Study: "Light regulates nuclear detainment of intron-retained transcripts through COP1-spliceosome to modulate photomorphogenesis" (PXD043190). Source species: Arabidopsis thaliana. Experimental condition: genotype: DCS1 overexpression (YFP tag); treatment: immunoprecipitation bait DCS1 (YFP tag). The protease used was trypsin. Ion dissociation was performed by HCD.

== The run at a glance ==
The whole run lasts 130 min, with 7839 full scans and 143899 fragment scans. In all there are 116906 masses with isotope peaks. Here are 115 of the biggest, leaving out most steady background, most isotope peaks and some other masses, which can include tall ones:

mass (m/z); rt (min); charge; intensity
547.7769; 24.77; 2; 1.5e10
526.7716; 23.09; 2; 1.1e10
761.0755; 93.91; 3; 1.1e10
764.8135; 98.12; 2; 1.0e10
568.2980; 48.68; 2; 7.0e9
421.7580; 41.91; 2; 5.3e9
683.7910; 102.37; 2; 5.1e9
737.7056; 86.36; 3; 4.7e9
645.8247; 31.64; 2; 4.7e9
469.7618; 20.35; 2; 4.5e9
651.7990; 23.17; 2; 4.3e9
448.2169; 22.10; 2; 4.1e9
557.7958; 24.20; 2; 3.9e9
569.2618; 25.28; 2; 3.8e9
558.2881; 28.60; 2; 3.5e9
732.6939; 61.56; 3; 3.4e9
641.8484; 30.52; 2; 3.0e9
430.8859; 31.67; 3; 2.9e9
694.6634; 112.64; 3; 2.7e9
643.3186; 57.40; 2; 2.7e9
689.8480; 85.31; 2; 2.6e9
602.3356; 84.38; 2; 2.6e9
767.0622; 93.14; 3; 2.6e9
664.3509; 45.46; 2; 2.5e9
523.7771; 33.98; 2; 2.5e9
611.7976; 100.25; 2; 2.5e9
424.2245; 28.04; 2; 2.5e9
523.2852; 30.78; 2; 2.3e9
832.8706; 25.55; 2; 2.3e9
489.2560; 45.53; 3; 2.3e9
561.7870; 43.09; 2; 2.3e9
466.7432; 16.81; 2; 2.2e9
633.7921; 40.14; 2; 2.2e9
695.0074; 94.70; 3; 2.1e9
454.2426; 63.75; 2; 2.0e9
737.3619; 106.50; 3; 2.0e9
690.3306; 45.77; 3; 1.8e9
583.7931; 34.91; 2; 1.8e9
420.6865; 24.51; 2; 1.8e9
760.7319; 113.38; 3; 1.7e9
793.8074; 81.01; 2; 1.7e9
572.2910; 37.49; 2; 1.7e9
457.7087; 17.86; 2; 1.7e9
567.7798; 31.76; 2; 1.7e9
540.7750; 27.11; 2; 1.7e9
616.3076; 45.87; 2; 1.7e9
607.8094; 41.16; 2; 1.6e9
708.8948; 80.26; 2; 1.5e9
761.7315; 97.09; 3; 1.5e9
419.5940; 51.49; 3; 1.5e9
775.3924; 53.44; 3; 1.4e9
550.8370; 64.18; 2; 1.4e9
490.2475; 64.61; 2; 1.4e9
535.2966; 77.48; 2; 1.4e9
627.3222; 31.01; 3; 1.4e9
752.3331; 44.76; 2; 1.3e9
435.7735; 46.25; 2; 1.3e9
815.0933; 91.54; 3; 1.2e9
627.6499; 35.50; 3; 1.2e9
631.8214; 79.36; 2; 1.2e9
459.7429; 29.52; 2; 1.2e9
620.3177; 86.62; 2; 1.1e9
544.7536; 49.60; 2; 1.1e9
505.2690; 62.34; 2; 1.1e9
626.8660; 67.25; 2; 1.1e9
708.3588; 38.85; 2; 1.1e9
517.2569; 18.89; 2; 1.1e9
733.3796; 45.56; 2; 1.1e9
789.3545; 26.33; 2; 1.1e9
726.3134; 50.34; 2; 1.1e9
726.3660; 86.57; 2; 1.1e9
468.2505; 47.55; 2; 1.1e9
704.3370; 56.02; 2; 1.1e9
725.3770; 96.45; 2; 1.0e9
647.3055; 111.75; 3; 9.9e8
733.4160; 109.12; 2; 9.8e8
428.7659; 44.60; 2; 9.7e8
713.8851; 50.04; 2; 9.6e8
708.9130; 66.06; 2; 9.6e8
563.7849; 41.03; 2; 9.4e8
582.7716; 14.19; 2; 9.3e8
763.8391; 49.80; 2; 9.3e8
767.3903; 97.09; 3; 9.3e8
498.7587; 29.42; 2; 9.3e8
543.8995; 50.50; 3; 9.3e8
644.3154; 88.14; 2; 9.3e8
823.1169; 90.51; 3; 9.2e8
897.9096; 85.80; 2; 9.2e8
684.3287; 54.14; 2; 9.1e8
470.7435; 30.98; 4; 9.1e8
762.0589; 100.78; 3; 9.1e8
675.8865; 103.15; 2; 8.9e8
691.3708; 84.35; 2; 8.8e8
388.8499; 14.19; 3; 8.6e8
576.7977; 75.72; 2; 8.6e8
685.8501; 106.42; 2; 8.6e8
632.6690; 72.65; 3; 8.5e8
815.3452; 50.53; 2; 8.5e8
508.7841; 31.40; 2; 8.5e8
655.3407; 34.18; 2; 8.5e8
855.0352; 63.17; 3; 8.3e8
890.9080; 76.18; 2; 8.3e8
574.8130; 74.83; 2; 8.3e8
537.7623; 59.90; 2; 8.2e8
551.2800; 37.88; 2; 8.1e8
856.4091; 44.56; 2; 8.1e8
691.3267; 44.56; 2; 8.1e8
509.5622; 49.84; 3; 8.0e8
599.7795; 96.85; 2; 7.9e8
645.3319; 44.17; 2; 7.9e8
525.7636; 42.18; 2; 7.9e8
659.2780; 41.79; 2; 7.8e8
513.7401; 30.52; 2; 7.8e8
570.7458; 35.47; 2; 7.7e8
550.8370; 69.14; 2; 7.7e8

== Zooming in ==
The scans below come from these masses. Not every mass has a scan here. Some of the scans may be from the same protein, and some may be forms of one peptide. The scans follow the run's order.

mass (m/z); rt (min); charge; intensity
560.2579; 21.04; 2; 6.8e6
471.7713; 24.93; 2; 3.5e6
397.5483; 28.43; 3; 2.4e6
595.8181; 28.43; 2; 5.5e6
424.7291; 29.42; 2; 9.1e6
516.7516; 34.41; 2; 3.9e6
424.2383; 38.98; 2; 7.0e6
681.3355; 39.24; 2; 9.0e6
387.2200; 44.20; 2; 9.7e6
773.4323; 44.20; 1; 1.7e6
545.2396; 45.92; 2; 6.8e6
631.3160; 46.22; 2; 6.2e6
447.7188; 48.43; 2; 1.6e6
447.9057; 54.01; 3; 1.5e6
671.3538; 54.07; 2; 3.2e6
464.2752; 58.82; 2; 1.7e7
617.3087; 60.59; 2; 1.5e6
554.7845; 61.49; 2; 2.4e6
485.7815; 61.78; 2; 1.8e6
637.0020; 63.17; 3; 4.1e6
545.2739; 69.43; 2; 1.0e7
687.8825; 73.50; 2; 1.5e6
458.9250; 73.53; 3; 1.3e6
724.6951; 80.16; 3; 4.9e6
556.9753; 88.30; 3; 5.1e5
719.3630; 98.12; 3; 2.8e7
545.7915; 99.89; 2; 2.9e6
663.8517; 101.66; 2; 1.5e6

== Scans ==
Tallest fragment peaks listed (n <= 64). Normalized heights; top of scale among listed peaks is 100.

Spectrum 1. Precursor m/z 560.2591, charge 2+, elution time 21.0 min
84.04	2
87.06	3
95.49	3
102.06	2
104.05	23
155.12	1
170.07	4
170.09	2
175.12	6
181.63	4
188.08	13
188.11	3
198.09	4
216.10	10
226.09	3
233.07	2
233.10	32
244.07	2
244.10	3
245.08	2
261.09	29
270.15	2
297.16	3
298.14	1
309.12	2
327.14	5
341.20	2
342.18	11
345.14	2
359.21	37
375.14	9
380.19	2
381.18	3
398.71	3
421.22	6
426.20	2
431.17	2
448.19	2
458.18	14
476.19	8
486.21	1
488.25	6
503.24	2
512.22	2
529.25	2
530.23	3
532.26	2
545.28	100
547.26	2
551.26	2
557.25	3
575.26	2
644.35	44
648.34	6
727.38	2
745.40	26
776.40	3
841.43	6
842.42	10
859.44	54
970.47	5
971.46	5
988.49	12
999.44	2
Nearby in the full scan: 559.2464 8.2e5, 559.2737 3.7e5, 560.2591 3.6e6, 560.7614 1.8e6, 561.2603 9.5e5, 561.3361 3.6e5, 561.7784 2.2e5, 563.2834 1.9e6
Top hit: MENTVGEPSR
Assignment confidence: 0.99
From: Prostaglandin E synthase 2 (MJC20.26, Q9FHX0)
Matched peaks:
84.04	2	imm E-H2O
87.06	3	imm N
95.49	3	n/a
102.06	2	imm E
104.05	23	imm M
155.12	1	n/a
170.07	4	n/a
170.09	2	n/a
175.12	6	y1
181.63	4	n/a
188.08	13	n/a
188.11	3	int(NT-CO)
198.09	4	int(NT-H2O)
216.10	10	int(NT)
226.09	3	int(EN-H2O)
233.07	2	n/a
233.10	32	a2
244.07	2	n/a
244.10	3	int(EN)
245.08	2	n/a
261.09	29	b2
270.15	2	n/a
297.16	3	n/a
298.14	1	n/a
309.12	2	n/a
327.14	5	int(ENT-H2O)
341.20	2	y3-H2O
342.18	11	y3-NH3
345.14	2	int(ENT)
359.21	37	y3
375.14	9	b3
380.19	2	n/a
381.18	3	n/a
398.71	3	n/a
421.22	6	y8-H2O^2
426.20	2	n/a
431.17	2	n/a
448.19	2	a4
458.18	14	b4-H2O
476.19	8	b4
486.21	1	n/a
488.25	6	y4
503.24	2	n/a
512.22	2	n/a
529.25	2	n/a
530.23	3	n/a
532.26	2	n/a
545.28	100	y5
547.26	2	a5
551.26	2	parent-H2O^2
557.25	3	b5-H2O
575.26	2	b5
644.35	44	y6
648.34	6	n/a
727.38	2	n/a
745.40	26	y7
776.40	3	n/a
841.43	6	y8-H2O
842.42	10	y8-NH3
859.44	54	y8
970.47	5	y9-H2O
971.46	5	y9-NH3
988.49	12	y9
999.44	2	n/a

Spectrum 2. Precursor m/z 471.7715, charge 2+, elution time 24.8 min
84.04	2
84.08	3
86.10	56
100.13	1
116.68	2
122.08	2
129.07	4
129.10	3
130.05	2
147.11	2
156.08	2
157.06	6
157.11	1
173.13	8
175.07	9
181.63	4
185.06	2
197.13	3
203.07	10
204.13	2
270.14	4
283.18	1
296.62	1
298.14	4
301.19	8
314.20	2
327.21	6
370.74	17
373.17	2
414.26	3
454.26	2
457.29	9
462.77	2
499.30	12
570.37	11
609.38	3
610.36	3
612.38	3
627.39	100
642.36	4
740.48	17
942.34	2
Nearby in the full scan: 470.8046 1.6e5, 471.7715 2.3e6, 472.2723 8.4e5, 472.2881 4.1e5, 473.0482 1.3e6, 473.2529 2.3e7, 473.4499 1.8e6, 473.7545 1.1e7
Top hit: N[Deamidated]SIGIRPGK
Assignment confidence: 0.99
From: Large ribosomal subunit protein uL4z (RPL4A, Q9SF40) (or a close relative)
Matched peaks:
84.04	2	n/a
84.08	3	imm K-NH3
86.10	56	imm L/I
100.13	1	n/a
116.68	2	n/a
122.08	2	n/a
129.07	4	n/a
129.10	3	y1-H2O
130.05	2	n/a
147.11	2	y1
156.08	2	n/a
157.06	6	n/a
157.11	1	n/a
173.13	8	n/a
175.07	9	a2
181.63	4	n/a
185.06	2	b2-H2O
197.13	3	n/a
203.07	10	b2
204.13	2	y2
270.14	4	n/a
283.18	1	y3-H2O
296.62	1	n/a
298.14	4	b3-H2O
301.19	8	y3
314.20	2	y6^2
327.21	6	int(GIR)
370.74	17	y7^2
373.17	2	b4
414.26	3	y8^2
454.26	2	n/a
457.29	9	y4
462.77	2	parent-H2O^2
499.30	12	n/a
570.37	11	y5
609.38	3	n/a
610.36	3	y6-NH3
612.38	3	n/a
627.39	100	y6
642.36	4	b6
740.48	17	y7
942.34	2	n/a

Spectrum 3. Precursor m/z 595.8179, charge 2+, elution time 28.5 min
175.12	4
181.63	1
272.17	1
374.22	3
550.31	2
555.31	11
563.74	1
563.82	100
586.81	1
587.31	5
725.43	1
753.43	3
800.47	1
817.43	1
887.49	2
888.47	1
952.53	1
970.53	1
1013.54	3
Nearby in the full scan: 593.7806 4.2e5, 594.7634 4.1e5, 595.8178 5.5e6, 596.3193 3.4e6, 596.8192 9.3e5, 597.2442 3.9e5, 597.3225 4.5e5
Top hit: RM[Oxidation]SLLAEAQR
Assignment confidence: 0.90
From: Large ribosomal subunit protein uL4z (RPL4A, Q9SF40)
Matched peaks:
175.12	4	y1
181.63	1	n/a
272.17	1	n/a
374.22	3	y3
550.31	2	n/a
555.31	11	n/a
563.74	1	n/a
563.82	100	parent-CH4SO^2
586.81	1	parent-H2O^2
587.31	5	parent-NH3^2
725.43	1	n/a
753.43	3	b7-CH4SO
800.47	1	y7
817.43	1	b7
887.49	2	y8
888.47	1	b8
952.53	1	b9-CH4SO
970.53	1	y9-CH4SO
1013.54	3	n/a

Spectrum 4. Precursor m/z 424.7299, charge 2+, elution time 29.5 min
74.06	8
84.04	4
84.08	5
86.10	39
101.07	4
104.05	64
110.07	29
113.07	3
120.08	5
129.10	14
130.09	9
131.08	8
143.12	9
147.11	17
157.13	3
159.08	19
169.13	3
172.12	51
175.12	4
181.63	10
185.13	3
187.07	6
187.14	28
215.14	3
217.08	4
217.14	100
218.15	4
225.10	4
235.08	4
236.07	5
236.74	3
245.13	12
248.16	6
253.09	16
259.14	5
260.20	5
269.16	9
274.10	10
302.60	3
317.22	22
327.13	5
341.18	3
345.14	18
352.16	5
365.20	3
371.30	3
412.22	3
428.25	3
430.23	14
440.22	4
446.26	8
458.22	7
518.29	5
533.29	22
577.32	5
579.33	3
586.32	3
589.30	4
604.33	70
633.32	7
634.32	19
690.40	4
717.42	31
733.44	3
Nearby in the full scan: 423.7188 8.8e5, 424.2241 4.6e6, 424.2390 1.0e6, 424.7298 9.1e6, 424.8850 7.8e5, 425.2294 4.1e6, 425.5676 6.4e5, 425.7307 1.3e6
Top hit: MLASEGIK
Assignment confidence: 0.99
From: Valyl-tRNA synthetase (AT9943_LOCUS19329, A0A7G2F850)
Matched peaks:
74.06	8	n/a
84.04	4	imm E-H2O
84.08	5	imm K-NH3
86.10	39	imm L/I
101.07	4	n/a
104.05	64	imm M
110.07	29	n/a
113.07	3	n/a
120.08	5	n/a
129.10	14	y1-H2O
130.09	9	y1-NH3
131.08	8	int(AS-CO)
143.12	9	n/a
147.11	17	y1
157.13	3	int(LA-CO)
159.08	19	int(AS)
169.13	3	n/a
172.12	51	n/a
175.12	4	n/a
181.63	10	n/a
185.13	3	int(LA)
187.07	6	int(EG)
187.14	28	n/a
215.14	3	n/a
217.08	4	int(SE)
217.14	100	a2
218.15	4	n/a
225.10	4	n/a
235.08	4	n/a
236.07	5	n/a
236.74	3	n/a
245.13	12	b2
248.16	6	n/a
253.09	16	n/a
259.14	5	n/a
260.20	5	y2
269.16	9	n/a
274.10	10	int(SEG)
302.60	3	n/a
317.22	22	y3
327.13	5	n/a
341.18	3	n/a
345.14	18	int(ASEG)
352.16	5	n/a
365.20	3	n/a
371.30	3	n/a
412.22	3	n/a
428.25	3	y4-H2O
430.23	14	n/a
440.22	4	n/a
446.26	8	y4
458.22	7	n/a
518.29	5	n/a
533.29	22	y5
577.32	5	n/a
579.33	3	n/a
586.32	3	y6-H2O
589.30	4	n/a
604.33	70	y6
633.32	7	n/a
634.32	19	n/a
690.40	4	n/a
717.42	31	y7
733.44	3	n/a

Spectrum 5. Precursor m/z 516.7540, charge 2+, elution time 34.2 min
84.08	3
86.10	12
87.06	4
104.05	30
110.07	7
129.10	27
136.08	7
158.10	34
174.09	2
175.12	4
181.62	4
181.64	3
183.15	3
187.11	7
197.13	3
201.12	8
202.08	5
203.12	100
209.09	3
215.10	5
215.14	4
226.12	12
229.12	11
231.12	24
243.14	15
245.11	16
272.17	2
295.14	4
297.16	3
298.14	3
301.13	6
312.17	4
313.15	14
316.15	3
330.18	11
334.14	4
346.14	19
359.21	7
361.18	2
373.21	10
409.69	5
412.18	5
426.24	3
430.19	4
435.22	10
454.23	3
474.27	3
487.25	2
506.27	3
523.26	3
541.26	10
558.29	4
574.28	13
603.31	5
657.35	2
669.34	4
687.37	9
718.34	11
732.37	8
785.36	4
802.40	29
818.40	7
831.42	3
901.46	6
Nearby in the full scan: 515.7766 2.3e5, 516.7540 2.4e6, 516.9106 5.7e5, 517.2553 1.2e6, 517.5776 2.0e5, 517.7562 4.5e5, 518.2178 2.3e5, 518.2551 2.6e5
Top hit: MVDLSNKPE
Assignment confidence: 0.99
From: Valyl-tRNA synthetase (AT9943_LOCUS19329, A0A7G2F850)
Matched peaks:
84.08	3	imm K-NH3
86.10	12	imm L/I
87.06	4	imm N
104.05	30	imm M
110.07	7	n/a
129.10	27	n/a
136.08	7	n/a
158.10	34	n/a
174.09	2	int(SN-CO)
175.12	4	n/a
181.62	4	n/a
181.64	3	n/a
183.15	3	n/a
187.11	7	int(VD-CO)
197.13	3	n/a
201.12	8	int(LS)
202.08	5	int(SN)
203.12	100	a2
209.09	3	n/a
215.10	5	int(VD)
215.14	4	n/a
226.12	12	n/a
229.12	11	int(DL)
231.12	24	b2
243.14	15	int(NK)
245.11	16	y2
272.17	2	n/a
295.14	4	n/a
297.16	3	n/a
298.14	3	int(DLS-H2O)
301.13	6	n/a
312.17	4	int(SNK-H2O)
313.15	14	n/a
316.15	3	int(DLS)
330.18	11	int(SNK)
334.14	4	n/a
346.14	19	b3
359.21	7	n/a
361.18	2	n/a
373.21	10	y3
409.69	5	n/a
412.18	5	n/a
426.24	3	n/a
430.19	4	int(DLSN)
435.22	10	n/a
454.23	3	n/a
474.27	3	n/a
487.25	2	y4
506.27	3	n/a
523.26	3	n/a
541.26	10	n/a
558.29	4	n/a
574.28	13	y5
603.31	5	n/a
657.35	2	n/a
669.34	4	n/a
687.37	9	y6
718.34	11	n/a
732.37	8	n/a
785.36	4	n/a
802.40	29	y7
818.40	7	n/a
831.42	3	n/a
901.46	6	y8

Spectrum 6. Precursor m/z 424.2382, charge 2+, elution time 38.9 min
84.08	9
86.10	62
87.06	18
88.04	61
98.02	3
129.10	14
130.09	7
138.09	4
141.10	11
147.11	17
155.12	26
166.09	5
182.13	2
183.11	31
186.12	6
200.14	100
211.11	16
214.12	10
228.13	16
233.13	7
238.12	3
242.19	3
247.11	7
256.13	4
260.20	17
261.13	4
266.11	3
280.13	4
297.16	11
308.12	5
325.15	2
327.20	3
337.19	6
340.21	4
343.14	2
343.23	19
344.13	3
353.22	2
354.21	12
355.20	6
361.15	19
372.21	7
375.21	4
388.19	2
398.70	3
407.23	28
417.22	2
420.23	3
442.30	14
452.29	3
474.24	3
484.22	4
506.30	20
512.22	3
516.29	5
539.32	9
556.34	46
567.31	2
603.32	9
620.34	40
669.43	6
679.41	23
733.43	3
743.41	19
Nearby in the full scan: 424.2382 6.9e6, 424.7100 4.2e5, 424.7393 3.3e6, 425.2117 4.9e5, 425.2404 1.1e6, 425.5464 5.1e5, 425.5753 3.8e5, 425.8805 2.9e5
Top hit: NLNVM[Oxidation]LK
Assignment confidence: 0.98
From: Large ribosomal subunit protein uL4z (RPL4A, Q9SF40)
Matched peaks:
84.08	9	imm K-NH3
86.10	62	imm L/I
87.06	18	a1
88.04	61	n/a
98.02	3	n/a
129.10	14	y1-H2O
130.09	7	y1-NH3
138.09	4	n/a
141.10	11	n/a
147.11	17	y1
155.12	26	n/a
166.09	5	n/a
182.13	2	n/a
183.11	31	n/a
186.12	6	int(NV-CO)
200.14	100	a2
211.11	16	b2-NH3
214.12	10	int(NV)
228.13	16	b2
233.13	7	int(M[Oxidation]L-CO)
238.12	3	n/a
242.19	3	y2-H2O
247.11	7	int(VM[Oxidation])
256.13	4	n/a
260.20	17	y2
261.13	4	int(M[Oxidation]L)
266.11	3	n/a
280.13	4	n/a
297.16	11	n/a
308.12	5	n/a
325.15	2	b3-NH3
327.20	3	int(LNV)
337.19	6	n/a
340.21	4	n/a
343.14	2	n/a
343.23	19	y3-CH4SO
344.13	3	n/a
353.22	2	n/a
354.21	12	n/a
355.20	6	n/a
361.15	19	int(NVM[Oxidation])
372.21	7	n/a
375.21	4	n/a
388.19	2	n/a
398.70	3	n/a
407.23	28	y3
417.22	2	n/a
420.23	3	n/a
442.30	14	y4-CH4SO
452.29	3	n/a
474.24	3	int(LNVM[Oxidation])
484.22	4	n/a
506.30	20	y4
512.22	3	n/a
516.29	5	n/a
539.32	9	n/a
556.34	46	y5-CH4SO
567.31	2	n/a
603.32	9	y5-NH3
620.34	40	y5
669.43	6	y6-CH4SO
679.41	23	n/a
733.43	3	y6
743.41	19	n/a

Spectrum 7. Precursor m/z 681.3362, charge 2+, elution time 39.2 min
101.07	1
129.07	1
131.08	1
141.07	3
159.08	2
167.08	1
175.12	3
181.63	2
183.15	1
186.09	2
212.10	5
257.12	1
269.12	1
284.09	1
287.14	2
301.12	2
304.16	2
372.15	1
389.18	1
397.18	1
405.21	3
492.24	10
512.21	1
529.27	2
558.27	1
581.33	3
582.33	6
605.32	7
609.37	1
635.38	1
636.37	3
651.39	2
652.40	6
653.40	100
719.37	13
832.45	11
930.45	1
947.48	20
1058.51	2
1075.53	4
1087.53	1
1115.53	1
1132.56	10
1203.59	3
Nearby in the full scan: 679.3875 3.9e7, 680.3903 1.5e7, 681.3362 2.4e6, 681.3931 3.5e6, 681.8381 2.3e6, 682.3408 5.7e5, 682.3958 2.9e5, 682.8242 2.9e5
Top hit: GTAGQDLNLSTER
Assignment confidence: 0.99
From: Valyl-tRNA synthetase (AT9943_LOCUS19329, A0A7G2F850)
Matched peaks:
101.07	1	imm Q
129.07	1	int(AG)
131.08	1	a2
141.07	3	b2-H2O
159.08	2	b2
167.08	1	n/a
175.12	3	y1
181.63	2	n/a
183.15	1	n/a
186.09	2	int(GQ)
212.10	5	b3-H2O
257.12	1	int(AGQ)
269.12	1	b4-H2O
284.09	1	n/a
287.14	2	b4
301.12	2	int(GQD)
304.16	2	y2
372.15	1	int(AGQD)
389.18	1	n/a
397.18	1	b5-H2O
405.21	3	y3
492.24	10	y4
512.21	1	b6-H2O
529.27	2	y9-H2O^2
558.27	1	y10-NH3^2
581.33	3	n/a
582.33	6	n/a
605.32	7	y5
609.37	1	n/a
635.38	1	n/a
636.37	3	n/a
651.39	2	n/a
652.40	6	n/a
653.40	100	n/a
719.37	13	y6
832.45	11	y7
930.45	1	y8-NH3
947.48	20	y8
1058.51	2	b11
1075.53	4	y9
1087.53	1	n/a
1115.53	1	y10-NH3
1132.56	10	y10
1203.59	3	y11

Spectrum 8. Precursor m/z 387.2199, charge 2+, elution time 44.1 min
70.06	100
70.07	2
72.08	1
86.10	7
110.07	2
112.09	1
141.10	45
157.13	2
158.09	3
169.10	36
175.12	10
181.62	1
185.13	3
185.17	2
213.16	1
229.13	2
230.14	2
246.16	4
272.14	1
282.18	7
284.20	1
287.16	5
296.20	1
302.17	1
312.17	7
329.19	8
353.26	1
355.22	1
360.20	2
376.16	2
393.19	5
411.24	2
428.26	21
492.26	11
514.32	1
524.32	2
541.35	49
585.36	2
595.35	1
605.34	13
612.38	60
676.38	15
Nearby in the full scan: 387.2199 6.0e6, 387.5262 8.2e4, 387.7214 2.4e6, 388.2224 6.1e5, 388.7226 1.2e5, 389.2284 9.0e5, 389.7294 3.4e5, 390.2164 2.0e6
Top hit: PALVM[Oxidation]AR
Assignment confidence: 0.99
From: Large ribosomal subunit protein uL4z (RPL4A, Q9SF40) (or a close relative)
Matched peaks:
70.06	100	imm P
70.07	2	n/a
72.08	1	imm V
86.10	7	imm L/I
110.07	2	n/a
112.09	1	imm R-NH3
141.10	45	a2
157.13	2	int(AL-CO)
158.09	3	y1-NH3
169.10	36	b2
175.12	10	y1
181.62	1	n/a
185.13	3	int(AL)
185.17	2	int(LV-CO)
213.16	1	int(LV)
229.13	2	y2-NH3
230.14	2	n/a
246.16	4	y2
272.14	1	n/a
282.18	7	b3
284.20	1	int(ALV)
287.16	5	n/a
296.20	1	n/a
302.17	1	n/a
312.17	7	n/a
329.19	8	y3-CH4SO
353.26	1	n/a
355.22	1	parent-CH4SO^2
360.20	2	int(LVM[Oxidation])
376.16	2	y3-NH3
393.19	5	y3
411.24	2	n/a
428.26	21	y4-CH4SO
492.26	11	y4
514.32	1	n/a
524.32	2	n/a
541.35	49	y5-CH4SO
585.36	2	n/a
595.35	1	n/a
605.34	13	y5
612.38	60	y6-CH4SO
676.38	15	y6

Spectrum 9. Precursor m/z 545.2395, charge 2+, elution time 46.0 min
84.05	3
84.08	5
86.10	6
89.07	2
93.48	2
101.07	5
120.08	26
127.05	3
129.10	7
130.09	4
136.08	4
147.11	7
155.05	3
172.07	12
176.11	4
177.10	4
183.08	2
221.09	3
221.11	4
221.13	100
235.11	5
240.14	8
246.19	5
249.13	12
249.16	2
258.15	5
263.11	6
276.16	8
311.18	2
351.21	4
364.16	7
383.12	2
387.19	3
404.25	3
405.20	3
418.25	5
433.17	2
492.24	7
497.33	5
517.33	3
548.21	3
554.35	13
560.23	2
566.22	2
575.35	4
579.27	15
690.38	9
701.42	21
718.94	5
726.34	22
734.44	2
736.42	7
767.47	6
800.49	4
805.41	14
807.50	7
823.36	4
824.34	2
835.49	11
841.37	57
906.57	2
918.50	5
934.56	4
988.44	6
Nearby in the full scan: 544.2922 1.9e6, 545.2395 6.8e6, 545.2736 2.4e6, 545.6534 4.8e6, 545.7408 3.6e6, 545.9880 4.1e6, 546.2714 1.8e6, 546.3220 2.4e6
Top hit: TFDFSSEEK
Assignment confidence: 0.99
From: Valyl-tRNA synthetase (AT9943_LOCUS19329, A0A7G2F850)
Matched peaks:
84.05	3	imm E-H2O
84.08	5	imm K-NH3
86.10	6	n/a
89.07	2	n/a
93.48	2	n/a
101.07	5	n/a
120.08	26	imm F
127.05	3	n/a
129.10	7	y1-H2O
130.09	4	y1-NH3
136.08	4	n/a
147.11	7	y1
155.05	3	n/a
172.07	12	n/a
176.11	4	n/a
177.10	4	n/a
183.08	2	n/a
221.09	3	n/a
221.11	4	n/a
221.13	100	a2
235.11	5	int(FS)
240.14	8	n/a
246.19	5	n/a
249.13	12	b2
249.16	2	n/a
258.15	5	y2-H2O
263.11	6	int(FD)
276.16	8	y2
311.18	2	n/a
351.21	4	n/a
364.16	7	b3
383.12	2	n/a
387.19	3	y3-H2O
404.25	3	n/a
405.20	3	y3
418.25	5	n/a
433.17	2	n/a
492.24	7	y4
497.33	5	n/a
517.33	3	n/a
548.21	3	n/a
554.35	13	n/a
560.23	2	n/a
566.22	2	n/a
575.35	4	n/a
579.27	15	y5
690.38	9	n/a
701.42	21	n/a
718.94	5	n/a
726.34	22	y6
734.44	2	n/a
736.42	7	n/a
767.47	6	n/a
800.49	4	n/a
805.41	14	n/a
807.50	7	n/a
823.36	4	y7-H2O
824.34	2	y7-NH3
835.49	11	n/a
841.37	57	y7
906.57	2	n/a
918.50	5	n/a
934.56	4	n/a
988.44	6	y8
Apparently also in the isolation window: TPLRPGGGVVFGPRPK [z=3] - 497.33 (y4), 554.35 (y5), 701.42 (y6), 736.42 (b8), 800.49 (y7), 835.49 (b9), 934.56 (b10)

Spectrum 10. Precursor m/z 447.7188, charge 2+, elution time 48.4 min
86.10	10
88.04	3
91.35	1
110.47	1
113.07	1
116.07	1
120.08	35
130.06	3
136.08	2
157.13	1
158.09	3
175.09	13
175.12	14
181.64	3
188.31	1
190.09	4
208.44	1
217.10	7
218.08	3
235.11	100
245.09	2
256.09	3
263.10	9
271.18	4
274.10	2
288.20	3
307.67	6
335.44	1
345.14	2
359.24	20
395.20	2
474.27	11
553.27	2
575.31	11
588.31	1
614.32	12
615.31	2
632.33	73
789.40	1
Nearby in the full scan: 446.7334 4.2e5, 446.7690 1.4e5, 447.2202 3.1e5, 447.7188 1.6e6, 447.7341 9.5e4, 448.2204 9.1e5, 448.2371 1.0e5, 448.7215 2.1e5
Top hit: DFGTDALR
Assignment confidence: 0.99
From: Valyl-tRNA synthetase (AT9943_LOCUS19329, A0A7G2F850)
Matched peaks:
86.10	10	imm L/I
88.04	3	a1
91.35	1	n/a
110.47	1	n/a
113.07	1	n/a
116.07	1	n/a
120.08	35	imm F
130.06	3	n/a
136.08	2	n/a
157.13	1	n/a
158.09	3	y1-NH3
175.09	13	n/a
175.12	14	y1
181.64	3	n/a
188.31	1	n/a
190.09	4	n/a
208.44	1	n/a
217.10	7	n/a
218.08	3	n/a
235.11	100	a2
245.09	2	b2-H2O
256.09	3	int(GTD-H2O)
263.10	9	b2
271.18	4	y2-NH3
274.10	2	int(GTD)
288.20	3	y2
307.67	6	y6-H2O^2
335.44	1	n/a
345.14	2	int(GTDA)
359.24	20	y3
395.20	2	n/a
474.27	11	y4
553.27	2	n/a
575.31	11	y5
588.31	1	n/a
614.32	12	y6-H2O
615.31	2	y6-NH3
632.33	73	y6
789.40	1	n/a

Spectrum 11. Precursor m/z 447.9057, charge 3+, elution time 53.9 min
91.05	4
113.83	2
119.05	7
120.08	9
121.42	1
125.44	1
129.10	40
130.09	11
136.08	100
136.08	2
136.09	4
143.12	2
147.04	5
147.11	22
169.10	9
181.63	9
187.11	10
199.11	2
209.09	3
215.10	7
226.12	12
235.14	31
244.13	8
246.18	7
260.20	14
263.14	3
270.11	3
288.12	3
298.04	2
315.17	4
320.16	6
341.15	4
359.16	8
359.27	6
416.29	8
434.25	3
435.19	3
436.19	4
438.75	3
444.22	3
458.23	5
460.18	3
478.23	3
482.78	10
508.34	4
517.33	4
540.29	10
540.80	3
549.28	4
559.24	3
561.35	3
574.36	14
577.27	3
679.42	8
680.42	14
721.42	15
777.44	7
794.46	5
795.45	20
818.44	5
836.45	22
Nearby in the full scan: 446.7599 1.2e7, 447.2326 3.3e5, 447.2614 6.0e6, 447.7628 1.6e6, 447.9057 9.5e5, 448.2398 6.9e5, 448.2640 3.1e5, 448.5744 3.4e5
Top hit: YVDKDFGTGVLK
Assignment confidence: 0.99
From: Valyl-tRNA synthetase (AT9943_LOCUS19329, A0A7G2F850)
Matched peaks:
91.05	4	n/a
113.83	2	n/a
119.05	7	n/a
120.08	9	imm F
121.42	1	n/a
125.44	1	n/a
129.10	40	y1-H2O
130.09	11	y1-NH3
136.08	100	imm Y
136.08	2	n/a
136.09	4	n/a
143.12	2	n/a
147.04	5	n/a
147.11	22	y1
169.10	9	n/a
181.63	9	n/a
187.11	10	int(VD-CO)
199.11	2	n/a
209.09	3	n/a
215.10	7	int(VD)
226.12	12	n/a
235.14	31	a2
244.13	8	int(DK)
246.18	7	n/a
260.20	14	y2
263.14	3	b2
270.11	3	n/a
288.12	3	n/a
298.04	2	n/a
315.17	4	int(GTGV)
320.16	6	n/a
341.15	4	n/a
359.16	8	int(DKD)
359.27	6	y3
416.29	8	y4
434.25	3	n/a
435.19	3	n/a
436.19	4	n/a
438.75	3	n/a
444.22	3	n/a
458.23	5	int(VDKD)
460.18	3	n/a
478.23	3	n/a
482.78	10	y9^2
508.34	4	n/a
517.33	4	y5
540.29	10	y10^2
540.80	3	n/a
549.28	4	n/a
559.24	3	n/a
561.35	3	n/a
574.36	14	y6
577.27	3	n/a
679.42	8	n/a
680.42	14	n/a
721.42	15	y7
777.44	7	n/a
794.46	5	n/a
795.45	20	n/a
818.44	5	y8-H2O
836.45	22	y8

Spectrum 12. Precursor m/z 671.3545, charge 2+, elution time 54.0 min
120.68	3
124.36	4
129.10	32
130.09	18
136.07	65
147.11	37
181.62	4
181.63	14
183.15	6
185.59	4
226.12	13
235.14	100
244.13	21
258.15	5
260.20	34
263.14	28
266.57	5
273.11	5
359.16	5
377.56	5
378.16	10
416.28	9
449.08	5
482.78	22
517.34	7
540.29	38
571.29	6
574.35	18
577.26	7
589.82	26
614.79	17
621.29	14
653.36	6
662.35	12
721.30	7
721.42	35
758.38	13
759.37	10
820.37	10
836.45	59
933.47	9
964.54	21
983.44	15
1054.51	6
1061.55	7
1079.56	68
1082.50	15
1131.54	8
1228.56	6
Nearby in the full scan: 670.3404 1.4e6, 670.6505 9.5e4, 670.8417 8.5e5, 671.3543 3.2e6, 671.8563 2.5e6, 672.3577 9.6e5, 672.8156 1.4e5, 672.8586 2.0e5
The same neutral mass as scan 11, at another charge and at about the same time. The peaks in common include scan 11's y2, y4, y5, y6, y7, y8, y9^2 and y10^2.
Top hit: YVDKDFGTGVLK
Assignment confidence: 0.99
From: Valyl-tRNA synthetase (AT9943_LOCUS19329, A0A7G2F850)
Matched peaks:
120.68	3	n/a
124.36	4	n/a
129.10	32	y1-H2O
130.09	18	y1-NH3
136.07	65	imm Y
147.11	37	y1
181.62	4	n/a
181.63	14	n/a
183.15	6	n/a
185.59	4	n/a
226.12	13	n/a
235.14	100	a2
244.13	21	int(DK)
258.15	5	int(TGV)
260.20	34	y2
263.14	28	b2
266.57	5	n/a
273.11	5	n/a
359.16	5	int(DKD)
377.56	5	n/a
378.16	10	b3
416.28	9	y4
449.08	5	n/a
482.78	22	y9^2
517.34	7	y5
540.29	38	y10^2
571.29	6	n/a
574.35	18	y6
577.26	7	n/a
589.82	26	y11^2
614.79	17	n/a
621.29	14	b5
653.36	6	n/a
662.35	12	parent-H2O^2
721.30	7	n/a
721.42	35	y7
758.38	13	n/a
759.37	10	n/a
820.37	10	n/a
836.45	59	y8
933.47	9	n/a
964.54	21	y9
983.44	15	b9
1054.51	6	n/a
1061.55	7	y10-H2O
1079.56	68	y10
1082.50	15	b10
1131.54	8	n/a
1228.56	6	n/a

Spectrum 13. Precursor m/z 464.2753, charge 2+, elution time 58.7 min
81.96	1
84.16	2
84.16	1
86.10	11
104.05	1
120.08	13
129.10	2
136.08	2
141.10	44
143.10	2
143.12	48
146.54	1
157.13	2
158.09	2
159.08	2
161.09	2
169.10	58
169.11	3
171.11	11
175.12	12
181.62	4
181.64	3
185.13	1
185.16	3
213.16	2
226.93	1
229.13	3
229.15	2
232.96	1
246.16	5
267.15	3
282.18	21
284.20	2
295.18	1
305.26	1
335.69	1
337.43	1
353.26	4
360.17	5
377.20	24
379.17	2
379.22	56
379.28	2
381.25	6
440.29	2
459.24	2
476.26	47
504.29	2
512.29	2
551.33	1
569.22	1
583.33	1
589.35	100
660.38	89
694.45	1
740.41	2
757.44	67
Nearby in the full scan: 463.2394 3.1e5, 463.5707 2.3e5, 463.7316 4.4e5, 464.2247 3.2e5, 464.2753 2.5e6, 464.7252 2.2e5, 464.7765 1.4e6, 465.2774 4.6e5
Top hit: AVPALVMAR
Assignment confidence: 0.99
From: Large ribosomal subunit protein uL4z (RPL4A, Q9SF40) (or a close relative)
Matched peaks:
81.96	1	n/a
84.16	2	n/a
84.16	1	n/a
86.10	11	imm L/I
104.05	1	imm M
120.08	13	n/a
129.10	2	n/a
136.08	2	n/a
141.10	44	int(PA-CO)
143.10	2	n/a
143.12	48	a2
146.54	1	n/a
157.13	2	int(AL-CO)
158.09	2	y1-NH3
159.08	2	n/a
161.09	2	n/a
169.10	58	int(PA)
169.11	3	n/a
171.11	11	b2
175.12	12	y1
181.62	4	n/a
181.64	3	n/a
185.13	1	int(AL)
185.16	3	int(LV-CO)
213.16	2	int(LV)
226.93	1	n/a
229.13	3	y2-NH3
229.15	2	n/a
232.96	1	n/a
246.16	5	y2
267.15	3	n/a
282.18	21	int(PAL)
284.20	2	int(ALV)
295.18	1	y5^2
305.26	1	n/a
335.69	1	n/a
337.43	1	n/a
353.26	4	n/a
360.17	5	y3-NH3
377.20	24	y3
379.17	2	n/a
379.22	56	y7^2
379.28	2	n/a
381.25	6	int(VPAL)
440.29	2	n/a
459.24	2	y4-NH3
476.26	47	y4
504.29	2	n/a
512.29	2	int(PALVM)
551.33	1	n/a
569.22	1	n/a
583.33	1	int(PALVMA)
589.35	100	y5
660.38	89	y6
694.45	1	n/a
740.41	2	y7-NH3
757.44	67	y7

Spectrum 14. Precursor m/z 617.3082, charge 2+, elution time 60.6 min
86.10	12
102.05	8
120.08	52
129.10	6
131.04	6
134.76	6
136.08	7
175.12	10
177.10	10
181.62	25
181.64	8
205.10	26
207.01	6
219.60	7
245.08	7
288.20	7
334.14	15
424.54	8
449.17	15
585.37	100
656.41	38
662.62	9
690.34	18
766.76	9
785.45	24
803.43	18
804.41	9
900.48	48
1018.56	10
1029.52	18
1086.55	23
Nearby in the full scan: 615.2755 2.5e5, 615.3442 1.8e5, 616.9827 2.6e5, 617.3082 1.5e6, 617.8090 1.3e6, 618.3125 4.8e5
Top hit: FGEDEAPTVLR
Assignment confidence: 0.99
From: TIP41-like protein (TIP41L, Q8VXY4)
Matched peaks:
86.10	12	imm L/I
102.05	8	imm E
120.08	52	imm F
129.10	6	n/a
131.04	6	n/a
134.76	6	n/a
136.08	7	n/a
175.12	10	y1
177.10	10	a2
181.62	25	n/a
181.64	8	n/a
205.10	26	b2
207.01	6	n/a
219.60	7	n/a
245.08	7	int(ED)
288.20	7	y2
334.14	15	b3
424.54	8	n/a
449.17	15	b4
585.37	100	y5
656.41	38	y6
662.62	9	n/a
690.34	18	n/a
766.76	9	n/a
785.45	24	y7
803.43	18	n/a
804.41	9	n/a
900.48	48	y8
1018.56	10	n/a
1029.52	18	y9
1086.55	23	y10

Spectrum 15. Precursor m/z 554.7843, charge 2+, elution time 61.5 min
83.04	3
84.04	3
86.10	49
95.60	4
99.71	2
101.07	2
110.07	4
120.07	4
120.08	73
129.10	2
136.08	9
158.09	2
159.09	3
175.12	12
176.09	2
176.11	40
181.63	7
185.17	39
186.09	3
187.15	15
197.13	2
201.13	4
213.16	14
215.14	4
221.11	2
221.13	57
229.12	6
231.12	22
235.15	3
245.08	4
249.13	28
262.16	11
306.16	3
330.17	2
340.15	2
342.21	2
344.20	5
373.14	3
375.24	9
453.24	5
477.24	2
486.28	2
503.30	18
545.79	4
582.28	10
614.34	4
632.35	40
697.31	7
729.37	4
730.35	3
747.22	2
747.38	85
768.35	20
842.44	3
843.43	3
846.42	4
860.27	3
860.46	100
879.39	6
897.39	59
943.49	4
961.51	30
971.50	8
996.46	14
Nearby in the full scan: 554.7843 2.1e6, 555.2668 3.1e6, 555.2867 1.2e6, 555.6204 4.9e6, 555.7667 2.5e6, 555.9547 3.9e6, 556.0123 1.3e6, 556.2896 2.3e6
Top hit: FTLDEQLSR
Assignment confidence: 0.99
From: Valyl-tRNA synthetase (AT9943_LOCUS19329, A0A7G2F850)
Matched peaks:
83.04	3	n/a
84.04	3	imm E-H2O
86.10	49	imm L/I
95.60	4	n/a
99.71	2	n/a
101.07	2	imm Q
110.07	4	n/a
120.07	4	n/a
120.08	73	imm F
129.10	2	n/a
136.08	9	n/a
158.09	2	y1-NH3
159.09	3	n/a
175.12	12	y1
176.09	2	n/a
176.11	40	n/a
181.63	7	n/a
185.17	39	n/a
186.09	3	n/a
187.15	15	int(TL-CO)
197.13	2	int(TL-H2O)
201.13	4	int(LS)
213.16	14	n/a
215.14	4	int(TL)
221.11	2	n/a
221.13	57	a2
229.12	6	int(LD)
231.12	22	b2-H2O
235.15	3	n/a
245.08	4	int(DE)
249.13	28	b2
262.16	11	y2
306.16	3	n/a
330.17	2	int(TLD)
340.15	2	n/a
342.21	2	n/a
344.20	5	b3-H2O
373.14	3	int(DEQ)
375.24	9	y3
453.24	5	n/a
477.24	2	b4
486.28	2	y4-NH3
503.30	18	y4
545.79	4	parent-H2O^2
582.28	10	n/a
614.34	4	y5-H2O
632.35	40	y5
697.31	7	n/a
729.37	4	y6-H2O
730.35	3	y6-NH3
747.22	2	n/a
747.38	85	y6
768.35	20	n/a
842.44	3	y7-H2O
843.43	3	y7-NH3
846.42	4	n/a
860.27	3	n/a
860.46	100	y7
879.39	6	n/a
897.39	59	n/a
943.49	4	y8-H2O
961.51	30	y8
971.50	8	n/a
996.46	14	n/a
Apparently also in the isolation window: IVEADEFMR [z=2] - 213.16 (b2), 306.16 (y2), 453.24 (y3), 582.28 (y4), 697.31 (y5), 768.35 (y6), 897.39 (y7), 996.46 (y8)

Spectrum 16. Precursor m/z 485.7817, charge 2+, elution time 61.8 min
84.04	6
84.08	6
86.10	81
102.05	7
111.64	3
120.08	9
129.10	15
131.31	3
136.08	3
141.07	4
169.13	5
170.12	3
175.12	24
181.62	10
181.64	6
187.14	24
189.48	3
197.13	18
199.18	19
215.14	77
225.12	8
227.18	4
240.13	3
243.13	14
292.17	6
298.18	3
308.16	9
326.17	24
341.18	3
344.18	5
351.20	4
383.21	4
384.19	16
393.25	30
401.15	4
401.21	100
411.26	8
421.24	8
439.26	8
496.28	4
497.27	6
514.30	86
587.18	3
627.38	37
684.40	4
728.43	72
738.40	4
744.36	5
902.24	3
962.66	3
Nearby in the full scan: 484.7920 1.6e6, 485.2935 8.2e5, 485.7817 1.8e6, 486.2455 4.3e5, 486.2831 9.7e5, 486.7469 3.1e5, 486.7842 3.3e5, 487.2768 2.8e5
Top hit: ELTIIPER
Assignment confidence: 0.98
From: Valyl-tRNA synthetase (AT9943_LOCUS19329, A0A7G2F850)
Matched peaks:
84.04	6	imm E-H2O
84.08	6	n/a
86.10	81	imm L/I
102.05	7	a1
111.64	3	n/a
120.08	9	n/a
129.10	15	n/a
131.31	3	n/a
136.08	3	n/a
141.07	4	n/a
169.13	5	n/a
170.12	3	n/a
175.12	24	y1
181.62	10	n/a
181.64	6	n/a
187.14	24	n/a
189.48	3	n/a
197.13	18	n/a
199.18	19	int(II-CO)
215.14	77	a2
225.12	8	b2-H2O
227.18	4	int(II)
240.13	3	n/a
243.13	14	b2
292.17	6	n/a
298.18	3	n/a
308.16	9	n/a
326.17	24	b3-H2O
341.18	3	n/a
344.18	5	b3
351.20	4	n/a
383.21	4	y3-H2O
384.19	16	y3-NH3
393.25	30	n/a
401.15	4	n/a
401.21	100	y3
411.26	8	n/a
421.24	8	n/a
439.26	8	b4-H2O
496.28	4	y4-H2O
497.27	6	y4-NH3
514.30	86	y4
587.18	3	n/a
627.38	37	y5
684.40	4	n/a
728.43	72	y6
738.40	4	n/a
744.36	5	n/a
902.24	3	n/a
962.66	3	n/a

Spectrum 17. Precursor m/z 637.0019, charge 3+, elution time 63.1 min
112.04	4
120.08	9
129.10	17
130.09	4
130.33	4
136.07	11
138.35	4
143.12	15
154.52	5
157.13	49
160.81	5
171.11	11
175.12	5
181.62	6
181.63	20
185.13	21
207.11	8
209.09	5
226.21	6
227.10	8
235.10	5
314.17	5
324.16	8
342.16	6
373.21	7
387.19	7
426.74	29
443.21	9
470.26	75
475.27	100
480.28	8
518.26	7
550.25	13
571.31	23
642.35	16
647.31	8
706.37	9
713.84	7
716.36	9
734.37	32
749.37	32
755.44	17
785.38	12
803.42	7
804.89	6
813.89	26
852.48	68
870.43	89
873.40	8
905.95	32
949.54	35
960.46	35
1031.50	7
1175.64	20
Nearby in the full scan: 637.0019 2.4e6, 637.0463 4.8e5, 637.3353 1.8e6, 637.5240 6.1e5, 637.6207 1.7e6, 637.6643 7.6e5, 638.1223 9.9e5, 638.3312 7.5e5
Top hit: ALEEKYPEPPLATPPEK
Assignment confidence: 0.99
From: Valyl-tRNA synthetase (AT9943_LOCUS19329, A0A7G2F850)
Matched peaks:
112.04	4	n/a
120.08	9	n/a
129.10	17	y1-H2O
130.09	4	y1-NH3
130.33	4	n/a
136.07	11	imm Y
138.35	4	n/a
143.12	15	n/a
154.52	5	n/a
157.13	49	a2
160.81	5	n/a
171.11	11	n/a
175.12	5	n/a
181.62	6	n/a
181.63	20	n/a
185.13	21	b2
207.11	8	n/a
209.09	5	int(PE-H2O)
226.21	6	n/a
227.10	8	int(PE)
235.10	5	n/a
314.17	5	b3
324.16	8	int(PEP)
342.16	6	n/a
373.21	7	y3
387.19	7	int(EEK)
426.74	29	y8^2
443.21	9	b4
470.26	75	y4
475.27	100	y9^2
480.28	8	int(PPLAT)
518.26	7	int(EKYP)
550.25	13	int(EEKY)
571.31	23	b5
642.35	16	y6
647.31	8	n/a
706.37	9	n/a
713.84	7	n/a
716.36	9	b6-H2O
734.37	32	b6
749.37	32	n/a
755.44	17	y7
785.38	12	n/a
803.42	7	n/a
804.89	6	n/a
813.89	26	n/a
852.48	68	y8
870.43	89	n/a
873.40	8	n/a
905.95	32	n/a
949.54	35	y9
960.46	35	b8
1031.50	7	n/a
1175.64	20	y11

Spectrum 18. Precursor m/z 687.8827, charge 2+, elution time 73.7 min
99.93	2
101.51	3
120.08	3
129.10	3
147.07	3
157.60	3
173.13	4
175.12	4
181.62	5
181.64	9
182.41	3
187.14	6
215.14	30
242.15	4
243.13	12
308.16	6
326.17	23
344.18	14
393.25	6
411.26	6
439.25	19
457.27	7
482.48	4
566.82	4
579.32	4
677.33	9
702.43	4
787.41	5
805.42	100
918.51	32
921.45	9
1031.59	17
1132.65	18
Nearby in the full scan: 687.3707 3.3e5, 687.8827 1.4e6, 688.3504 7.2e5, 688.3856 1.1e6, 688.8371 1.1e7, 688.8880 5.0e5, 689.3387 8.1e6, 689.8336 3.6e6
Against scan 16, this peptide measures about 404.20 Da heavier. Shared peaks include that scan's b2 and b3. Moved by the same mass: that scan's y1 to 579.32 (y4 here), y3 to 805.42 (y6 here), y4 to 918.51 (y7 here), y5 to 1031.59 (y8 here), y6 to 1132.65 (y9 here).
Top hit: ELTIIPERFEK
Assignment confidence: 0.99
From: Valyl-tRNA synthetase (AT9943_LOCUS19329, A0A7G2F850)
Matched peaks:
99.93	2	n/a
101.51	3	n/a
120.08	3	imm F
129.10	3	y1-H2O
147.07	3	n/a
157.60	3	n/a
173.13	4	n/a
175.12	4	n/a
181.62	5	n/a
181.64	9	n/a
182.41	3	n/a
187.14	6	n/a
215.14	30	a2
242.15	4	n/a
243.13	12	b2
308.16	6	n/a
326.17	23	b3-H2O
344.18	14	b3
393.25	6	n/a
411.26	6	n/a
439.25	19	b4-H2O
457.27	7	b4
482.48	4	n/a
566.82	4	y9^2
579.32	4	y4
677.33	9	n/a
702.43	4	n/a
787.41	5	y6-H2O
805.42	100	y6
918.51	32	y7
921.45	9	n/a
1031.59	17	y8
1132.65	18	y9

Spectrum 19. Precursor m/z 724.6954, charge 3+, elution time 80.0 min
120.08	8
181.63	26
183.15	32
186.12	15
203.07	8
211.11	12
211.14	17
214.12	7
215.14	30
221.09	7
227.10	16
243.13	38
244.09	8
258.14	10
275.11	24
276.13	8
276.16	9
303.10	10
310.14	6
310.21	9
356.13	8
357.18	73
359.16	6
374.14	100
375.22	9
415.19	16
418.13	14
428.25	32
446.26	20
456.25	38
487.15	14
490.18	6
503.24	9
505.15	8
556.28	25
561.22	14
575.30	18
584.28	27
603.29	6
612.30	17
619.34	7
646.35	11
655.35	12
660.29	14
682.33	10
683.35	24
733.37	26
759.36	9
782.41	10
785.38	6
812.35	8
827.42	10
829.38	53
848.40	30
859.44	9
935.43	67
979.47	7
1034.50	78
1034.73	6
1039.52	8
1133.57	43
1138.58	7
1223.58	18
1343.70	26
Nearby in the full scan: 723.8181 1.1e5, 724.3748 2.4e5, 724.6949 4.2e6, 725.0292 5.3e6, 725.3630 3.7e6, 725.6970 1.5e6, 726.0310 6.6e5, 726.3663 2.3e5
Top hit: IENVPEM[Oxidation]PLVVSDSAEAVEK
Assignment confidence: 0.99
From: Large ribosomal subunit protein uL4z (RPL4A, Q9SF40) (or a close relative)
Matched peaks:
120.08	8	n/a
181.63	26	n/a
183.15	32	int(PL-CO)
186.12	15	int(NV-CO)
203.07	8	int(SD)
211.11	12	n/a
211.14	17	int(PL)
214.12	7	int(NV)
215.14	30	a2
221.09	7	n/a
227.10	16	int(PE)
243.13	38	b2
244.09	8	int(EN)
258.14	10	y2-H2O
275.11	24	n/a
276.13	8	n/a
276.16	9	y2
303.10	10	n/a
310.14	6	n/a
310.21	9	int(PLV)
356.13	8	int(PEM[Oxidation]-H2O)
357.18	73	b3
359.16	6	int(SAEA)
374.14	100	int(PEM[Oxidation])
375.22	9	y3
415.19	16	n/a
418.13	14	n/a
428.25	32	y4-H2O
446.26	20	y4
456.25	38	b4
487.15	14	n/a
490.18	6	n/a
503.24	9	n/a
505.15	8	n/a
556.28	25	n/a
561.22	14	n/a
575.30	18	y5
584.28	27	int(PEM[Oxidation]PL)
603.29	6	n/a
612.30	17	n/a
619.34	7	n/a
646.35	11	y6
655.35	12	n/a
660.29	14	n/a
682.33	10	b6
683.35	24	int(PEM[Oxidation]PLV)
733.37	26	y7
759.36	9	n/a
782.41	10	n/a
785.38	6	n/a
812.35	8	b7-NH3
827.42	10	n/a
829.38	53	b7
848.40	30	y8
859.44	9	n/a
935.43	67	y9
979.47	7	n/a
1034.50	78	y10
1034.73	6	n/a
1039.52	8	b9
1133.57	43	y11
1138.58	7	b10
1223.58	18	n/a
1343.70	26	y13

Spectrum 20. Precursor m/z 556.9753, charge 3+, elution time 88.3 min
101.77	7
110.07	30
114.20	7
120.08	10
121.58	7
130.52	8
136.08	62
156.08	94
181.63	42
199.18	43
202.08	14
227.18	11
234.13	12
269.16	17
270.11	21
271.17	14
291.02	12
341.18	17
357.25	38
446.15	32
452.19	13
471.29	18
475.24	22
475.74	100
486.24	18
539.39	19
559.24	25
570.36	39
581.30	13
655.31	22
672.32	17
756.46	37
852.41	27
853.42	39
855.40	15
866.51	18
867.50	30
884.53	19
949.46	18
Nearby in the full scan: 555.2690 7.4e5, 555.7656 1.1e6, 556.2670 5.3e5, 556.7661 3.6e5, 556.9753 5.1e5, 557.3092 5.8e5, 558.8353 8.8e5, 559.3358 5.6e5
Top hit: IINSDEIQSVVNPIK
Assignment confidence: 0.99
From: Large ribosomal subunit protein uL4z (RPL4A, Q9SF40)
Matched peaks:
101.77	7	n/a
110.07	30	n/a
114.20	7	n/a
120.08	10	n/a
121.58	7	n/a
130.52	8	n/a
136.08	62	n/a
156.08	94	n/a
181.63	42	n/a
199.18	43	a2
202.08	14	n/a
227.18	11	b2
234.13	12	n/a
269.16	17	n/a
270.11	21	n/a
271.17	14	n/a
291.02	12	n/a
341.18	17	n/a
357.25	38	y3
446.15	32	int(NSDE)
452.19	13	n/a
471.29	18	y4
475.24	22	n/a
475.74	100	n/a
486.24	18	n/a
539.39	19	n/a
559.24	25	n/a
570.36	39	y5
581.30	13	n/a
655.31	22	n/a
672.32	17	b6
756.46	37	y7
852.41	27	n/a
853.42	39	n/a
855.40	15	n/a
866.51	18	y8-H2O
867.50	30	y8-NH3
884.53	19	y8
949.46	18	n/a

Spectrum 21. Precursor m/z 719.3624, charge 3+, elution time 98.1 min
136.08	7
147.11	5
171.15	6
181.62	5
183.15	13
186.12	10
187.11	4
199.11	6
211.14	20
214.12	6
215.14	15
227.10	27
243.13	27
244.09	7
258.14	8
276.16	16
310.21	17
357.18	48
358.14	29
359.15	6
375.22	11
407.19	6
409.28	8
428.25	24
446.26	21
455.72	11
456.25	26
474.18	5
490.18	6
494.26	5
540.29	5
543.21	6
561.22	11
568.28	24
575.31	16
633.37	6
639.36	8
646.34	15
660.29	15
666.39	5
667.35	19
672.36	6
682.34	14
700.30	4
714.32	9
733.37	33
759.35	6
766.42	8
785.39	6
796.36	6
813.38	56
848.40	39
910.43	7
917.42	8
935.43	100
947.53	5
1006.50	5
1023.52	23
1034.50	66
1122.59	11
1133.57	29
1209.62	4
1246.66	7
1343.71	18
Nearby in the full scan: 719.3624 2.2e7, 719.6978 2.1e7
Relative to scan 19, the neutral mass is about 16.00 Da lighter. Shared peaks include scan 19's y5, y6, y7, y8, y9, y10, y11 and y13. Shifted by that mass: scan 19's b7 to 813.38, b9 to 1023.52, b10 to 1122.59.
Top hit: IENVPEMPLVVSDSAEAVEK
Assignment confidence: 0.99
From: Large ribosomal subunit protein uL4z (RPL4A, Q9SF40) (or a close relative)
Matched peaks:
136.08	7	n/a
147.11	5	y1
171.15	6	n/a
181.62	5	n/a
183.15	13	int(PL-CO)
186.12	10	int(NV-CO)
187.11	4	int(VS)
199.11	6	int(PE-CO)
211.14	20	int(PL)
214.12	6	int(NV)
215.14	15	a2
227.10	27	int(PE)
243.13	27	b2
244.09	7	int(EN)
258.14	8	y2-H2O
276.16	16	y2
310.21	17	int(PLV)
357.18	48	b3
358.14	29	int(PEM)
359.15	6	n/a
375.22	11	y3
407.19	6	n/a
409.28	8	int(PLVV)
428.25	24	y4-H2O
446.26	21	y4
455.72	11	n/a
456.25	26	b4
474.18	5	n/a
490.18	6	n/a
494.26	5	n/a
540.29	5	n/a
543.21	6	n/a
561.22	11	n/a
568.28	24	int(PEMPL)
575.31	16	y5
633.37	6	n/a
639.36	8	n/a
646.34	15	y6
660.29	15	n/a
666.39	5	n/a
667.35	19	int(PEMPLV)
672.36	6	y13^2
682.34	14	b6
700.30	4	n/a
714.32	9	n/a
733.37	33	y7
759.35	6	n/a
766.42	8	n/a
785.39	6	a7
796.36	6	b7-NH3
813.38	56	b7
848.40	39	y8
910.43	7	b8
917.42	8	y9-H2O
935.43	100	y9
947.53	5	n/a
1006.50	5	b9-NH3
1023.52	23	b9
1034.50	66	y10
1122.59	11	b10
1133.57	29	y11
1209.62	4	n/a
1246.66	7	y12
1343.71	18	y13

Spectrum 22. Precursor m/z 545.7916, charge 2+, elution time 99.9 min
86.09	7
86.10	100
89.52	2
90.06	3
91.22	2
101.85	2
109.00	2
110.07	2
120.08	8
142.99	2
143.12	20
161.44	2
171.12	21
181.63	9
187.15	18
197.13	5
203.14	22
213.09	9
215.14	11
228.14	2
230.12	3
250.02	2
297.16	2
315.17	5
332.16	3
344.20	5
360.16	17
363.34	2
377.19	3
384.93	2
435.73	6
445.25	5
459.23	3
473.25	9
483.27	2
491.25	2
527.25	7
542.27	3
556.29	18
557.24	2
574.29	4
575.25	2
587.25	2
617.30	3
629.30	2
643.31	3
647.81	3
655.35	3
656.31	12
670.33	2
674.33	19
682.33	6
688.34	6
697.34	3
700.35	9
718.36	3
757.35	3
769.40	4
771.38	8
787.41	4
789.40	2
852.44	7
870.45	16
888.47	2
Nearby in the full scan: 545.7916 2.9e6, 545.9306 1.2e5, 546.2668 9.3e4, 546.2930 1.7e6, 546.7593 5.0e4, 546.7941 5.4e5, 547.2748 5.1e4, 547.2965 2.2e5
Top hit: VAGSPDFLTIA
Assignment confidence: 0.99
From: Valyl-tRNA synthetase (AT9943_LOCUS19329, A0A7G2F850)
Matched peaks:
86.09	7	n/a
86.10	100	imm L/I
89.52	2	n/a
90.06	3	y1
91.22	2	n/a
101.85	2	n/a
109.00	2	n/a
110.07	2	n/a
120.08	8	imm F
142.99	2	n/a
143.12	20	a2
161.44	2	n/a
171.12	21	b2
181.63	9	n/a
187.15	18	int(LT-CO)
197.13	5	int(LT-H2O)
203.14	22	y2
213.09	9	int(PD)
215.14	11	int(LT)
228.14	2	b3
230.12	3	n/a
250.02	2	n/a
297.16	2	b4-H2O
315.17	5	b4
332.16	3	n/a
344.20	5	n/a
360.16	17	int(PDF)
363.34	2	n/a
377.19	3	n/a
384.93	2	n/a
435.73	6	n/a
445.25	5	n/a
459.23	3	n/a
473.25	9	int(PDFL)
483.27	2	n/a
491.25	2	n/a
527.25	7	b6
542.27	3	n/a
556.29	18	n/a
557.24	2	n/a
574.29	4	int(PDFLT)
575.25	2	n/a
587.25	2	n/a
617.30	3	n/a
629.30	2	n/a
643.31	3	n/a
647.81	3	n/a
655.35	3	n/a
656.31	12	b7-H2O
670.33	2	n/a
674.33	19	b7
682.33	6	n/a
688.34	6	n/a
697.34	3	n/a
700.35	9	n/a
718.36	3	n/a
757.35	3	n/a
769.40	4	b8-H2O
771.38	8	n/a
787.41	4	b8
789.40	2	n/a
852.44	7	n/a
870.45	16	b9-H2O
888.47	2	b9

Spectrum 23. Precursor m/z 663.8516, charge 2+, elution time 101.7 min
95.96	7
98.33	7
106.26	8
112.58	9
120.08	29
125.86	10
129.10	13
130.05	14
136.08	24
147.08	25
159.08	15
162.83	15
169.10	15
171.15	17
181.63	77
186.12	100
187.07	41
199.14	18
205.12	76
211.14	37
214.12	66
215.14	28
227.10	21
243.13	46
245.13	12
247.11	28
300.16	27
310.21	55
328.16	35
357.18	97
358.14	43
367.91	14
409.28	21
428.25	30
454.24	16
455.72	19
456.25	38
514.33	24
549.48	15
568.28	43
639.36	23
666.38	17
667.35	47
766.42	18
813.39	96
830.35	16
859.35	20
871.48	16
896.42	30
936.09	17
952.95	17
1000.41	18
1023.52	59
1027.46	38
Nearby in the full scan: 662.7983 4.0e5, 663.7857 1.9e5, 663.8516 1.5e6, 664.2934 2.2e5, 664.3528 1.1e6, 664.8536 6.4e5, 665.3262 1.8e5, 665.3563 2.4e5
Against scan 21, this peptide measures about 829.38 Da lighter. Shared peaks include scan 21's b2, b3, b4, b7 and b9. Moved by the same mass: scan 21's y10 to 205.12 (y2 here), y13 to 514.33 (y5 here).
Top hit: IENVPEMPLVVS
Assignment confidence: 0.99
From: Large ribosomal subunit protein uL4z (RPL4A, Q9SF40) (or a close relative)
Matched peaks:
95.96	7	n/a
98.33	7	n/a
106.26	8	n/a
112.58	9	n/a
120.08	29	n/a
125.86	10	n/a
129.10	13	n/a
130.05	14	n/a
136.08	24	n/a
147.08	25	n/a
159.08	15	n/a
162.83	15	n/a
169.10	15	n/a
171.15	17	n/a
181.63	77	n/a
186.12	100	n/a
187.07	41	n/a
199.14	18	n/a
205.12	76	y2
211.14	37	n/a
214.12	66	n/a
215.14	28	a2
227.10	21	n/a
243.13	46	b2
245.13	12	n/a
247.11	28	n/a
300.16	27	n/a
310.21	55	int(PLV)
328.16	35	n/a
357.18	97	b3
358.14	43	int(PEM)
367.91	14	n/a
409.28	21	int(PLVV)
428.25	30	a4
454.24	16	n/a
455.72	19	n/a
456.25	38	b4
514.33	24	y5
549.48	15	n/a
568.28	43	int(PEMPL)
639.36	23	n/a
666.38	17	n/a
667.35	47	int(PEMPLV)
766.42	18	n/a
813.39	96	b7
830.35	16	n/a
859.35	20	n/a
871.48	16	n/a
896.42	30	n/a
936.09	17	n/a
952.95	17	n/a
1000.41	18	n/a
1023.52	59	b9
1027.46	38	n/a

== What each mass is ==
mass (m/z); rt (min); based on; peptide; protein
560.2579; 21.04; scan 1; MENTVGEPSR; MJC20.26
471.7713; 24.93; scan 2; N[Deamidated]SIGIRPGK; RPL4A (or a close relative)
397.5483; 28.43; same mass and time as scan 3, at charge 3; RM[Oxidation]SLLAEAQR; RPL4A
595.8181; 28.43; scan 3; RM[Oxidation]SLLAEAQR; RPL4A
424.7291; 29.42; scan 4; MLASEGIK; Valyl-tRNA synthetase (A0A7G2F850)
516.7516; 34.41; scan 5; MVDLSNKPE; Valyl-tRNA synthetase (A0A7G2F850)
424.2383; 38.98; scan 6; NLNVM[Oxidation]LK; RPL4A
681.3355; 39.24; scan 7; GTAGQDLNLSTER; Valyl-tRNA synthetase (A0A7G2F850)
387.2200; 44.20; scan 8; PALVM[Oxidation]AR; RPL4A (or a close relative)
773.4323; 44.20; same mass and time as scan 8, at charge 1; PALVM[Oxidation]AR; RPL4A (or a close relative)
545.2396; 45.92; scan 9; TFDFSSEEK; Valyl-tRNA synthetase (A0A7G2F850)
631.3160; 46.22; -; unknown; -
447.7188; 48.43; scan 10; DFGTDALR; Valyl-tRNA synthetase (A0A7G2F850)
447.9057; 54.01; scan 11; YVDKDFGTGVLK; Valyl-tRNA synthetase (A0A7G2F850)
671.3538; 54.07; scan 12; YVDKDFGTGVLK; Valyl-tRNA synthetase (A0A7G2F850)
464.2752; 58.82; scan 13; AVPALVMAR; RPL4A (or a close relative)
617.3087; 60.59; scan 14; FGEDEAPTVLR; TIP41L
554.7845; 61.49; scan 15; FTLDEQLSR; Valyl-tRNA synthetase (A0A7G2F850)
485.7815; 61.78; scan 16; ELTIIPER; Valyl-tRNA synthetase (A0A7G2F850)
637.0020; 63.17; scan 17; ALEEKYPEPPLATPPEK; Valyl-tRNA synthetase (A0A7G2F850)
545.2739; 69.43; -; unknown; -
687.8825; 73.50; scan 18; ELTIIPERFEK; Valyl-tRNA synthetase (A0A7G2F850)
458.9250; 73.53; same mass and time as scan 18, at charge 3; ELTIIPERFEK; Valyl-tRNA synthetase (A0A7G2F850)
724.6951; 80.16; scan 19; IENVPEM[Oxidation]PLVVSDSAEAVEK; RPL4A (or a close relative)
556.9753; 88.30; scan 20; IINSDEIQSVVNPIK; RPL4A
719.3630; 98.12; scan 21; IENVPEMPLVVSDSAEAVEK; RPL4A (or a close relative)
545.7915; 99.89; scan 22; VAGSPDFLTIA; Valyl-tRNA synthetase (A0A7G2F850)
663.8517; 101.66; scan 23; IENVPEMPLVVS; RPL4A (or a close relative)

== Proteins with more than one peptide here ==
- Scans 2, 3, 6, 8, 13, 19, 20, 21 and 23: 8 peptides of Large ribosomal subunit protein uL4z (RPL4A, Q9SF40). These scans cover residues 137-145, 149-168, 190-198, 298-312, 327-333 and 343-352 of its 406 residues. 5 of the peptides could also come from a close relative.
- Scans 4, 5, 7, 9, 10, 11, 12, 15, 16, 17, 18 and 22: 11 peptides of Valyl-tRNA synthetase (AT9943_LOCUS19329, A0A7G2F850). These scans cover residues 602-610, 640-656, 859-867, 947-954, 996-1004, 1057-1067, 1114-1125, 1231-1241, 1402-1409 and 1415-1427 of its 2462 residues.